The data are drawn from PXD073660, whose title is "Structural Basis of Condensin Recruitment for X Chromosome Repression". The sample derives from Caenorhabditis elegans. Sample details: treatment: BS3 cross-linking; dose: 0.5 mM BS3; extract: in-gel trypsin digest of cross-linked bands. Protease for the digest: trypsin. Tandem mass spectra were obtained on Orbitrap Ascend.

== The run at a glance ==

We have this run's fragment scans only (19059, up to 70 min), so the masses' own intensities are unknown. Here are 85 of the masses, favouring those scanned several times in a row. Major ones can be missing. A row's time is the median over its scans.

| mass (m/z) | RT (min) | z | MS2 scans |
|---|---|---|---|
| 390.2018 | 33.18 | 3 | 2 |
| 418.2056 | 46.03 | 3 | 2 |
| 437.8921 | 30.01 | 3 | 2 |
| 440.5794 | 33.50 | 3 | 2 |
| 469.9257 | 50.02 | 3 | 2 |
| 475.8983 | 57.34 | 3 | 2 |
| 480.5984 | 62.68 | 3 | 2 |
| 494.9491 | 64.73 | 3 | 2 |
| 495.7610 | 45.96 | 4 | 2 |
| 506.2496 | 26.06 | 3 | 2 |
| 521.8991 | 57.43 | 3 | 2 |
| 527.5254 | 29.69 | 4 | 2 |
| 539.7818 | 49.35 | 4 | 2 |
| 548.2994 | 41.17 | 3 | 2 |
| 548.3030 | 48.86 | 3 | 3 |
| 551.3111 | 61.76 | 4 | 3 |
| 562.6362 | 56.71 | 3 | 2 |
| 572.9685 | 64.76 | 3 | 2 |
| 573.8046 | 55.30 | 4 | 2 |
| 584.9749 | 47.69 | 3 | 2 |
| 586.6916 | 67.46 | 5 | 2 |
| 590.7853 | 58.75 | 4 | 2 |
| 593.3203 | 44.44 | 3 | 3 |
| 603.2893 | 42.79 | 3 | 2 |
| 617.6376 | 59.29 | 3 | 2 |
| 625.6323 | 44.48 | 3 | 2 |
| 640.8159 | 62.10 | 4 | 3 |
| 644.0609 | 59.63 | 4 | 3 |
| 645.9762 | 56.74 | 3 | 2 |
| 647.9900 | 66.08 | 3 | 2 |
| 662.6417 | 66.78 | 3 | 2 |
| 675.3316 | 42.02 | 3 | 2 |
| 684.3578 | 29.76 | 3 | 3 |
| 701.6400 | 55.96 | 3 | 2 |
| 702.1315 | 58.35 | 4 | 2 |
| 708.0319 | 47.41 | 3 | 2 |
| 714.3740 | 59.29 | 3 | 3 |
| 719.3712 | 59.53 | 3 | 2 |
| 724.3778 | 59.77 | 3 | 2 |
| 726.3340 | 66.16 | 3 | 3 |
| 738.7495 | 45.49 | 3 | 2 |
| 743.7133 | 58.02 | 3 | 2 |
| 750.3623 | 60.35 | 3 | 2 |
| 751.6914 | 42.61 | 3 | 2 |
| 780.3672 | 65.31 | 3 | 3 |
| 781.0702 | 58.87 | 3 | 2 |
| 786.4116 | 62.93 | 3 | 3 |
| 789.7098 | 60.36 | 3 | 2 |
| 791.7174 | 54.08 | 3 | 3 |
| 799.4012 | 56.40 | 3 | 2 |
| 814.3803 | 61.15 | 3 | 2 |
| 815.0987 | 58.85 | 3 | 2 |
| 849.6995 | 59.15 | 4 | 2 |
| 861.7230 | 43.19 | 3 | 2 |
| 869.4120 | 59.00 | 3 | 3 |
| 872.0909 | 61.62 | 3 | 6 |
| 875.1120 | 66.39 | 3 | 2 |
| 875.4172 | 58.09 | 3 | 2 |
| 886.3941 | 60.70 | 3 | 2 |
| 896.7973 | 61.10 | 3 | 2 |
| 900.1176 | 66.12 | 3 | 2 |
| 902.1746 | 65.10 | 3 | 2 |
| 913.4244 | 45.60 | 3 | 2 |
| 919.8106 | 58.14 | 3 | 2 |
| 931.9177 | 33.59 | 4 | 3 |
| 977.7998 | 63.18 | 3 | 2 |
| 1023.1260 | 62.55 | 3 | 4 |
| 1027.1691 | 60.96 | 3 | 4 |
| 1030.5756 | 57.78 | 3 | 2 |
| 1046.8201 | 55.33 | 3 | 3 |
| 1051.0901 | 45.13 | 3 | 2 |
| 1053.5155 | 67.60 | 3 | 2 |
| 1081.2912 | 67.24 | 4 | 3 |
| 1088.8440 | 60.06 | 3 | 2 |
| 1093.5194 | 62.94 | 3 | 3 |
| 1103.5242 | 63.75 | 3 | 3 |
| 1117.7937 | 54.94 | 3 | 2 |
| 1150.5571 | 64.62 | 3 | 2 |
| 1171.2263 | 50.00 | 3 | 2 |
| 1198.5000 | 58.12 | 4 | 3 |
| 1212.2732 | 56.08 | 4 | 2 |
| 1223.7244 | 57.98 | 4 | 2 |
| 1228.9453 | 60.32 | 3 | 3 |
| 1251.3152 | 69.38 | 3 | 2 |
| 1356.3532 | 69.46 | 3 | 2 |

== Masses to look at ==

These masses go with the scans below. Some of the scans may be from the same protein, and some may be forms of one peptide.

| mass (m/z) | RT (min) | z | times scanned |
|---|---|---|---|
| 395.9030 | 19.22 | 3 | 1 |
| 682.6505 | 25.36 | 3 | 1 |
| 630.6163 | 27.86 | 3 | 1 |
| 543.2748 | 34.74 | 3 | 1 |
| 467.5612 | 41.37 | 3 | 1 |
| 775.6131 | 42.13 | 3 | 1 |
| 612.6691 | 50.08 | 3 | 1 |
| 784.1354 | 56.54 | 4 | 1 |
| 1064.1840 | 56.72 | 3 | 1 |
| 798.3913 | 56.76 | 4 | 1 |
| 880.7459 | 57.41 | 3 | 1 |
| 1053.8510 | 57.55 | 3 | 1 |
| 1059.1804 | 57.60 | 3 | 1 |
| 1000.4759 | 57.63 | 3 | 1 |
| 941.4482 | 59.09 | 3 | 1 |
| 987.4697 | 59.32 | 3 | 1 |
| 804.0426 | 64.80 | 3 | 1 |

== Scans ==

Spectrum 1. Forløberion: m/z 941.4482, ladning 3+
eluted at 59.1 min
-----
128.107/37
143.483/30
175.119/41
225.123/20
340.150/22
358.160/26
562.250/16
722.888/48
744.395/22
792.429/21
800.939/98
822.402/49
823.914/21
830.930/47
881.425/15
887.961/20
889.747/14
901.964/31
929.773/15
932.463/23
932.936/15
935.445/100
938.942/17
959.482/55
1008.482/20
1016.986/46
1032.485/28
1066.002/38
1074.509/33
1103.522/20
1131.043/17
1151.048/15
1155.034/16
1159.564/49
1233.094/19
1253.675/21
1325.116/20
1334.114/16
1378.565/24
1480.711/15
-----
Fragment ions:
mz,ion
175.12,y(1) +R
744.40,y(12)^2+
800.94,y(13)^2+ +L
901.96,y(15)^2+ +SD
959.48,y(16)^2+ +D
1016.99,y(17)^2+ +D
1074.51,y(18)^2+ +D
1131.04,y(19)^2+ +L
1159.56,y(20)^2+ +G
1233.09,y(21)^2+ +F
822.40,y(21)^3+
1334.11,y(23)^2+ +SD
889.75,y(23)^3+
358.16,b(3) +[+42.0106]-LSD
562.25,b(5) +FG
792.43,y(13)-NH3^2+
1008.48,y(17)-NH3^2+
1066.00,y(18)-NH3^2+
1151.05,y(20)-NH3^2+
1325.12,y(23)-H2O^2+
225.12,b(2)-H2O
340.15,b(3)-H2O
128.11,a(1)
935.45,p-H2O^3+
Putative peptide: [+42.0106]-LSDFGLDDDSDLPEFNRFPPATRR (0.40)
Source protein: Chromosome condensation protein dpy-27 (dpy-27, P48996), if the peptide is right

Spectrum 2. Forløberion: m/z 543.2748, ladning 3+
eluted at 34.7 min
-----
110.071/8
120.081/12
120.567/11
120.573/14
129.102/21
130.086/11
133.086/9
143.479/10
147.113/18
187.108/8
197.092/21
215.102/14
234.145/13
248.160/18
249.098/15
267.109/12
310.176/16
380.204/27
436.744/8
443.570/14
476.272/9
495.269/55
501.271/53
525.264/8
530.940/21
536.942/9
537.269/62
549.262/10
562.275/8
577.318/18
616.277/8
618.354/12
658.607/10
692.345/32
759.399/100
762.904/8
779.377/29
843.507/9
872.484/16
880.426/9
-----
Fragment ions: no assignments
Putative peptide: no peptide assigned

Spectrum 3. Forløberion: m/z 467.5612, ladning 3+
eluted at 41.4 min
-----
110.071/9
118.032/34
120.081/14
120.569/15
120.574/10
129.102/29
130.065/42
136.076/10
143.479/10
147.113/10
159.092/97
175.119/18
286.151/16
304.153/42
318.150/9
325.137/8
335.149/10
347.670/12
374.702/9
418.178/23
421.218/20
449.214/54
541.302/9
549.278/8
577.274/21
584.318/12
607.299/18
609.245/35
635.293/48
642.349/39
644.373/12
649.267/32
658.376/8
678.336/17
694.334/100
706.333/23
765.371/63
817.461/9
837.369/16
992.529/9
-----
Fragment ions: no assignments
Putative peptide: unknown

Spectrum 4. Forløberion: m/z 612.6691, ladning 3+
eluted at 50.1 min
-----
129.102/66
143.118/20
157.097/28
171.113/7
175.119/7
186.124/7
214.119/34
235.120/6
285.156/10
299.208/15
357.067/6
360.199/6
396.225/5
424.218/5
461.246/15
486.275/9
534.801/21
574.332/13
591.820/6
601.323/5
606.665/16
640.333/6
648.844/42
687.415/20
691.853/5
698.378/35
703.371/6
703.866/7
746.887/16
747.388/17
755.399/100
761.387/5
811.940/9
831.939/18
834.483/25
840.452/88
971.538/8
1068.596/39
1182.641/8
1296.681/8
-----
Fragment ions: no assignments
Putative peptide: unidentified

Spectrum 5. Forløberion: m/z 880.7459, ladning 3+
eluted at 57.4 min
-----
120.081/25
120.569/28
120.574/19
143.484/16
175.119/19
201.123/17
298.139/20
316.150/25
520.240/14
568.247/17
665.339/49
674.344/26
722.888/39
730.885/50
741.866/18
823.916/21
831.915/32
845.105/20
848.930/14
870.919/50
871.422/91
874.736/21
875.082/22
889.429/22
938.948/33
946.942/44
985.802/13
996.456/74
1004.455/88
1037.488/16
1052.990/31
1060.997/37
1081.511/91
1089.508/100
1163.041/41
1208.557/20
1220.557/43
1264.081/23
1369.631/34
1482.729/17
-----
Fragment ions:
mz,ion
175.12,y(1) +R
674.34,y(11)^2+
730.89,y(12)^2+ +L
831.92,y(14)^2+ +SD
889.43,y(15)^2+ +D
946.94,y(16)^2+ +D
1004.46,y(17)^2+ +D
1061.00,y(18)^2+ +L
1089.51,y(19)^2+ +G
1163.04,y(20)^2+ +F
1220.56,y(21)^2+ +D
1264.08,y(22)^2+ +S
201.12,b(2) +LS
316.15,b(3) +D
520.24,b(5) +FG
665.34,y(11)-H2O^2+
298.14,b(3)-H2O
874.74,p-H2O^3+
120.08,imm F
Putative peptide: LSDFGLDDDSDLPEFNRFP[+15.9949]PATR (0.25) / LSDFGLDDDSDLPEFNRFPP[+15.9949]ATR (0.25) / LSDFGLDDDSDLP[+15.9949]EFNRFPPATR (0.25)
The site of the modification is ambiguous.
Source protein: Chromosome condensation protein dpy-27 (dpy-27, P48996), if the peptide is right

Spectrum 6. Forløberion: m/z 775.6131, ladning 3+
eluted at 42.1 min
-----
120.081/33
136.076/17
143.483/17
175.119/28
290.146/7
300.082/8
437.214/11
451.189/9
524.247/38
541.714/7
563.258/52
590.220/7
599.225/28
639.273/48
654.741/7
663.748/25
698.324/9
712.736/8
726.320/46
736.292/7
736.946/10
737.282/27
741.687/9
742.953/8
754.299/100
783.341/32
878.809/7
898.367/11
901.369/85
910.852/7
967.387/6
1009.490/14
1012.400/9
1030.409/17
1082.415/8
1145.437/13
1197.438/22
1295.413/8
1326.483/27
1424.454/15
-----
Fragment ions: no assignments
Putative peptide: unidentified

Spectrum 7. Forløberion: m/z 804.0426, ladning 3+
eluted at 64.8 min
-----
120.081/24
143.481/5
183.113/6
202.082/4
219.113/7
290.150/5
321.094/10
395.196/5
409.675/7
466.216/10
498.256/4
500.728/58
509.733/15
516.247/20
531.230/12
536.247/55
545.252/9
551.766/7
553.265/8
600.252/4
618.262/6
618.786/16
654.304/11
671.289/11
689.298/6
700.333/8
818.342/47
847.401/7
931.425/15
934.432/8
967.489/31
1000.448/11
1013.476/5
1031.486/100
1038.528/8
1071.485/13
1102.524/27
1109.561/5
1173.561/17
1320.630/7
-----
Fragment ions: no assignments
Putative peptide: unidentified

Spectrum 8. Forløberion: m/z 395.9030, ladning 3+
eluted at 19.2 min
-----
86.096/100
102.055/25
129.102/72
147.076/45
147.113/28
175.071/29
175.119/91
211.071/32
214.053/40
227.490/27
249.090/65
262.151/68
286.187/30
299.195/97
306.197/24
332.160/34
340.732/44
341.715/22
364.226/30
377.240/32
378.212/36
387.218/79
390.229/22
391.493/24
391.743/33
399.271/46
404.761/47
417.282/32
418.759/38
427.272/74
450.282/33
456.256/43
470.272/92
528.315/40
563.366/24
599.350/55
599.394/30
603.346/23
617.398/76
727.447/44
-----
Fragment ions:
mz,ion
147.11,y(1) +K
603.35,y(5)
470.27,b(4)
456.26,b(8)^2+
129.10,y(1)-H2O
390.23,p-NH3^3+
86.10,imm L/I
102.06,imm E
Putative peptide: LRAEIDNVKK (0.90)
Source protein: Keratin, type II cytoskeletal 5 (KRT5, P13647, Homo sapiens) (or a close relative), a common contaminant

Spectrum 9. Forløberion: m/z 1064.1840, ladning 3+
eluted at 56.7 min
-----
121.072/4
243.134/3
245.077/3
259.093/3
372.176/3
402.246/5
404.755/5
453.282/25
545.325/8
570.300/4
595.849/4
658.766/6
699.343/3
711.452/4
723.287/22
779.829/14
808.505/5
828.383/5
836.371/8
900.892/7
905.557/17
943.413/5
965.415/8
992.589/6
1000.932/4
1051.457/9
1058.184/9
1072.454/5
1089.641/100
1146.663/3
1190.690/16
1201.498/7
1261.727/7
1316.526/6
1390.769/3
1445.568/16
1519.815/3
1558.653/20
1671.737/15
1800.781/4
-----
Fragment ions:
mz,ion
402.25,y(3) +VQR
711.45,y(6) +PIV
808.51,y(7) +P
404.76,y(7)^2+
905.56,y(8) +P
453.28,y(8)^2+
992.59,y(9) +S
1089.64,y(10) +P
545.33,y(10)^2+
1190.69,y(11) +T
595.85,y(11)^2+
1261.73,y(12) +A
1390.77,y(13) +E
1519.82,y(14) +E
570.30,b(4)
699.34,b(5) +E
828.38,b(6) +E
943.41,b(7) +D
1072.45,b(8) +E
1201.50,b(9) +E
1316.53,b(10) +D
658.77,b(10)^2+
1445.57,b(11) +E
723.29,b(11)^2+
1558.65,b(12) +L
779.83,b(12)^2+
1671.74,b(13) +I
836.37,b(13)^2+
1800.78,b(14) +E
900.89,b(14)^2+
965.42,b(15)^2+ +E
1000.93,b(16)^2+ +A
1051.46,b(17)^2+ +T
1058.18,p-H2O^3+
243.13,int(EL)
245.08,int(ED)
259.09,int(EE)
372.18,int(IEE)
Putative peptide: RQVE[+57.0215]EEDEEDELIEEATPSPPPIVVQR (0.50) / [+57.0215]-RQVEEEDEEDELIEEATPSPPPIVVQR (0.10)
The site of the modification is ambiguous.
Source protein: Chromosome condensation protein dpy-27 (dpy-27, P48996), if the peptide is right

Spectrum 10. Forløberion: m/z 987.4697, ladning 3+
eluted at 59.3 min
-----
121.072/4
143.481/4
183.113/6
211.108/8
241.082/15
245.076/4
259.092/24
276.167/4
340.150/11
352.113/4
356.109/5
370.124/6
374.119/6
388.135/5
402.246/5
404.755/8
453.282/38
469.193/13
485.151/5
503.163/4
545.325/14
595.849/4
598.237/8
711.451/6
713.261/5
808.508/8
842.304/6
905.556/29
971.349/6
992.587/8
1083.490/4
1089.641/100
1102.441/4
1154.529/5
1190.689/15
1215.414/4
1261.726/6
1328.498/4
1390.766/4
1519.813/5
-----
Fragment ions:
mz,ion
402.25,y(3) +VQR
711.45,y(6) +PIV
808.51,y(7) +P
404.76,y(7)^2+
905.56,y(8) +P
453.28,y(8)^2+
992.59,y(9) +S
1089.64,y(10) +P
545.33,y(10)^2+
1190.69,y(11) +T
595.85,y(11)^2+
1261.73,y(12) +A
1390.77,y(13) +E
1519.81,y(14) +E
211.11,b(2) +[-17.0265]-QV
340.15,b(3) +E
469.19,b(4) +E
598.24,b(5) +E
713.26,b(6) +D
842.30,b(7) +E
971.35,b(8) +E
1215.41,b(10) +DE
1328.50,b(11) +L
183.11,a(2)
241.08,int(EE-H2O)
245.08,int(ED)
259.09,int(EE)
356.11,int(EED-H2O)
370.12,int(EEE-H2O)
374.12,int(EED)
388.14,int(EEE)
503.16,int(EEED)
Putative peptide: [-17.0265]-QVEEEDEEDELIEEATPSPPPIVVQR (0.99)
Source protein: Chromosome condensation protein dpy-27 (dpy-27, P48996)

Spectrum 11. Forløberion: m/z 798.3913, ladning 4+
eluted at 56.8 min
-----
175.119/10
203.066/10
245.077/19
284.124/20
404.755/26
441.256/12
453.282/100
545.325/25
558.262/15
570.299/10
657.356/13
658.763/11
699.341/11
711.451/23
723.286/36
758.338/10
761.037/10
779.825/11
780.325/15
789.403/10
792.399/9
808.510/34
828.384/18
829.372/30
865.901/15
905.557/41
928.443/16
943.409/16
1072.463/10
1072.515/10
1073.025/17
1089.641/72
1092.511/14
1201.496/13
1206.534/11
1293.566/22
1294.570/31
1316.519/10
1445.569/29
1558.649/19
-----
Fragment ions:
mz,ion
175.12,y(1) +R
711.45,y(6)
808.51,y(7) +P
404.76,y(7)^2+
905.56,y(8) +P
453.28,y(8)^2+
1089.64,y(10) +PS
545.33,y(10)^2+
441.26,b(3) +[+57.0215]-RQV
570.30,b(4) +E
699.34,b(5) +E
828.38,b(6) +E
943.41,b(7) +D
1072.46,b(8) +E
1201.50,b(9) +E
1316.52,b(10) +D
658.76,b(10)^2+
1445.57,b(11) +E
723.29,b(11)^2+
1558.65,b(12) +L
779.83,b(12)^2+
245.08,int(ED)
780.33,b(12)^2+ M+1
Putative peptide: [+57.0215]-RQVEEEDEEDELIEEATPSPPPIVVQR (0.45) / RQVE[+57.0215]EEDEEDELIEEATPSPPPIVVQR (0.10)
The site of the modification is ambiguous.
Source protein: Chromosome condensation protein dpy-27 (dpy-27, P48996), if the peptide is right

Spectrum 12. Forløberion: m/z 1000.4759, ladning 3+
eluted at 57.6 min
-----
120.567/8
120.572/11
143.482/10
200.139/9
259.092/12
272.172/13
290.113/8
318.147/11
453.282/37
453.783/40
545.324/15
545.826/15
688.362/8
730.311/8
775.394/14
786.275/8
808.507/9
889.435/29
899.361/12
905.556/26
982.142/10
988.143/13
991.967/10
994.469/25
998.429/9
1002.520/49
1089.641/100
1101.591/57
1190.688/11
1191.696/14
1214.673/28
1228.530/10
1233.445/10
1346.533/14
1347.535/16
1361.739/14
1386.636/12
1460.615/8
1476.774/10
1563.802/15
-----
Fragment ions:
mz,ion
808.51,y(7)
905.56,y(8) +P
453.28,y(8)^2+
1089.64,y(10) +PS
545.32,y(10)^2+
1190.69,y(11) +T
1386.64,y(24)^2+
200.14,a(2)
994.47,p-H2O^3+
453.78,y(8)^2+ M+1
545.83,y(10)^2+ M+1
1191.70,y(11) M+1
Putative peptide: QVEEEDEEDELIEEATPSPPPIVVQR + a sodium ion in place of a proton (+21.982 Da) (site open) (0.40)
Source protein: Chromosome condensation protein dpy-27 (dpy-27, P48996), if the peptide is right

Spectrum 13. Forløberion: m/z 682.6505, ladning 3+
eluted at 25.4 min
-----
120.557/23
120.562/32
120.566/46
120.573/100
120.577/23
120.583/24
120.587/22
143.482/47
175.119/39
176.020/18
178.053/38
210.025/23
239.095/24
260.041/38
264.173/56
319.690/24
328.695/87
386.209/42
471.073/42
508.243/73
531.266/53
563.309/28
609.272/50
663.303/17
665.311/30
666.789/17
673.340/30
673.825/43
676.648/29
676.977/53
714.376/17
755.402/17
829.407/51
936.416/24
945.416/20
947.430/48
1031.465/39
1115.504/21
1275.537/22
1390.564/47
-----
Fragment ions:
mz,ion
175.12,y(1) +R
264.17,y(4)^2+ +PVR
328.70,y(5)^2+ +E
386.21,y(6)^2+ +D
508.24,y(8)^2+ +ED
609.27,y(10)^2+ +SD
666.79,y(11)^2+ +D
945.42,y(16)^2+
714.38,b(6)
829.41,b(7) +D
1031.47,b(9) +SD
1275.54,b(11) +ED
1390.56,b(12) +D
936.42,b(16)^2+
319.69,y(5)-H2O^2+
676.65,p-H2O^3+
676.98,p-NH3^3+
Putative peptide: RELSVEDSDEDDEPVRR (0.99)
Source protein: Chromosome condensation protein dpy-27 (dpy-27, P48996)

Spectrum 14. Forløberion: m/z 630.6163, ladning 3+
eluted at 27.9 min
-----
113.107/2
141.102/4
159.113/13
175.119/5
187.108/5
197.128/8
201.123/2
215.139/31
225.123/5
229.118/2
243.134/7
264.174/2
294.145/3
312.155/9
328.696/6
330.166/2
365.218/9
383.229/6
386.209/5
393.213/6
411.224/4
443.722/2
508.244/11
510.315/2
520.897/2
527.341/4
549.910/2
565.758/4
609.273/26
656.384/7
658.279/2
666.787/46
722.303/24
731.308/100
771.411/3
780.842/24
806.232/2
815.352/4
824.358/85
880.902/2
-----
Against scan 13, the neutral mass is about 156.10 Da lighter. Shared peaks include scan 13's y(1), y(4)^2+, y(5)^2+, y(6)^2+, y(8)^2+, y(10)^2+ and y(11)^2+.
Fragment ions:
mz,ion
175.12,y(1) +R
527.34,y(4) +PVR
264.17,y(4)^2+
656.38,y(5) +E
328.70,y(5)^2+
771.41,y(6) +D
386.21,y(6)^2+
443.72,y(7)^2+ +D
508.24,y(8)^2+ +E
565.76,y(9)^2+ +D
609.27,y(10)^2+ +S
666.79,y(11)^2+ +D
731.31,y(12)^2+ +E
780.84,y(13)^2+ +V
520.90,y(13)^3+
824.36,y(14)^2+ +S
549.91,y(14)^3+
880.90,y(15)^2+ +L
243.13,b(2) +EL
330.17,b(3) +S
510.32,y(4)-NH3
658.28,y(11)-NH3^2+
722.30,y(12)-H2O^2+
815.35,y(14)-H2O^2+
225.12,b(2)-H2O
312.16,b(3)-H2O
411.22,b(4)-H2O
215.14,a(2)
159.11,int(SV-CO)
187.11,int(SV)
197.13,int(PV)
201.12,int(LS)
229.12,int(VE)
Putative peptide: ELSVEDSDEDDEPVRR (0.99)
Source protein: Chromosome condensation protein dpy-27 (dpy-27, P48996)

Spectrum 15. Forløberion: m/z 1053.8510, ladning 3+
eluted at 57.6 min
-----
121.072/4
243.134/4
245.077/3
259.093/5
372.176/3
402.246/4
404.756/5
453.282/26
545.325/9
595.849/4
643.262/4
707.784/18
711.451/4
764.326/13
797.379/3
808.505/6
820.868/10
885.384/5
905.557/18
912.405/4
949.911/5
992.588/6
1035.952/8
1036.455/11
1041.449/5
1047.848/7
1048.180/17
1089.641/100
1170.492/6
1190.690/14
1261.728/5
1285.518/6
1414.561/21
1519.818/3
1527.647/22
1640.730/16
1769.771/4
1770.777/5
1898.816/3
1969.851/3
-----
Fragment ions: no assignments
Putative peptide: unidentified

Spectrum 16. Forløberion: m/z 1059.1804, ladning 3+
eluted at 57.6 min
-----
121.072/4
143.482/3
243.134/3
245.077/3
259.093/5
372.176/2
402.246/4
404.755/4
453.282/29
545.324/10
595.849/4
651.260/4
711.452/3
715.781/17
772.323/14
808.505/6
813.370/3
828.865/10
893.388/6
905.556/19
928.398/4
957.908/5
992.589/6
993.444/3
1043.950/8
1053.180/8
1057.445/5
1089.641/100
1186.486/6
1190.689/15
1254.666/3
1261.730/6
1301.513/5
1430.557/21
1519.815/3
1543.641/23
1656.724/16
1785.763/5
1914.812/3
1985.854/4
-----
Fragment ions: no assignments
Putative peptide: unidentified

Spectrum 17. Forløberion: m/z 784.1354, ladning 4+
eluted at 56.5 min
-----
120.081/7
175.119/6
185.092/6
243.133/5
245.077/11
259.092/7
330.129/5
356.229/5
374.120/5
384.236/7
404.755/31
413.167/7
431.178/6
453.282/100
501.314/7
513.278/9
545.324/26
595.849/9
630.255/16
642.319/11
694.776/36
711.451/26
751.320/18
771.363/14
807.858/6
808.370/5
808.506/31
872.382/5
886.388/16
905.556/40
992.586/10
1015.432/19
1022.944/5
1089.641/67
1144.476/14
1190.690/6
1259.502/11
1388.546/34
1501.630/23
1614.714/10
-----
Against scan 10, this peptide measures about 173.13 Da heavier. Recurring here: that scan's y(7)^2+, y(8), y(8)^2+, y(9), y(10), y(10)^2+, y(11) and y(11)^2+. Moved by the same mass: that scan's b(2) to 384.24 (b(3) here), b(3) to 513.28 (b(4) here), b(4) to 642.32 (b(5) here), b(5) to 771.36 (b(6) here), b(6) to 886.39 (b(7) here).
Fragment ions:
mz,ion
175.12,y(1) +R
501.31,y(4) +VVQ
711.45,y(6) +PI
356.23,y(6)^2+
808.51,y(7) +P
404.76,y(7)^2+
905.56,y(8) +P
453.28,y(8)^2+
992.59,y(9) +S
1089.64,y(10) +P
545.32,y(10)^2+
1190.69,y(11) +T
595.85,y(11)^2+
384.24,b(3) +RQV
513.28,b(4) +E
642.32,b(5) +E
771.36,b(6) +E
886.39,b(7) +D
1015.43,b(8) +E
1144.48,b(9) +E
1259.50,b(10) +D
630.26,b(10)^2+
1388.55,b(11) +E
694.78,b(11)^2+
1501.63,b(12) +L
751.32,b(12)^2+
1614.71,b(13) +I
807.86,b(13)^2+
872.38,b(14)^2+ +E
1022.94,b(17)^2+ +EAT
185.09,int(PS)
243.13,int(EL)
245.08,int(ED)
259.09,int(EE)
330.13,int(EEA)
374.12,int(EED)
431.18,int(EEAT)
Putative peptide: RQVEEEDEEDELIEEATPSPPPIVVQR (0.99)
Source protein: Chromosome condensation protein dpy-27 (dpy-27, P48996)

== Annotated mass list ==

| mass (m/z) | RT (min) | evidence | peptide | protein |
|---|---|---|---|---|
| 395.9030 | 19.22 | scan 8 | LRAEIDNVKK | KRT5 of Homo sapiens (or a close relative), a contaminant |
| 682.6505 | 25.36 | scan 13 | RELSVEDSDEDDEPVRR | dpy-27 |
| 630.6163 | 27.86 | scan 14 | ELSVEDSDEDDEPVRR | dpy-27 |
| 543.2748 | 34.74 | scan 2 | not assigned | - |
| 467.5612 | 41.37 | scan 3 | not assigned | - |
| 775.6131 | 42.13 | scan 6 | not assigned | - |
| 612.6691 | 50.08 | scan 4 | not assigned | - |
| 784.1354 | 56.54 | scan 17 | RQVEEEDEEDELIEEATPSPPPIVVQR | dpy-27 |
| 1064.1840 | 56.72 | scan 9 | RQVE[+57.0215]EEDEEDELIEEATPSPPPIVVQR (only a guess) | dpy-27, if the peptide is right |
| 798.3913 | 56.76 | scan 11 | [+57.0215]-RQVEEEDEEDELIEEATPSPPPIVVQR (only a guess) | dpy-27, if the peptide is right |
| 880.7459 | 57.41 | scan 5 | LSDFGLDDDSDLPEFNRFP[+15.9949]PATR (only a guess) | dpy-27, if the peptide is right |
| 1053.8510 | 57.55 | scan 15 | not assigned | - |
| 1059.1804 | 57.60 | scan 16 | not assigned | - |
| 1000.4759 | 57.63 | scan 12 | QVEEEDEEDELIEEATPSPPPIVVQR and a sodium ion in place of a proton (+21.982 Da), position not fixed by the fragments (only a guess) | dpy-27, if the peptide is right |
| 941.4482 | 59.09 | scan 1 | [+42.0106]-LSDFGLDDDSDLPEFNRFPPATRR (only a guess) | dpy-27, if the peptide is right |
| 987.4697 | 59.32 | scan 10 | [-17.0265]-QVEEEDEEDELIEEATPSPPPIVVQR | dpy-27 |
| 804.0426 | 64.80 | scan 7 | not assigned | - |

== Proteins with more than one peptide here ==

- Scans 10, 13, 14 and 17: 4 peptides of Chromosome condensation protein dpy-27 (dpy-27, P48996). These scans cover residues 1416-1432 and 1436-1462 of its 1469 residues. Scans 1, 5, 9, 11 and 12 may belong here too.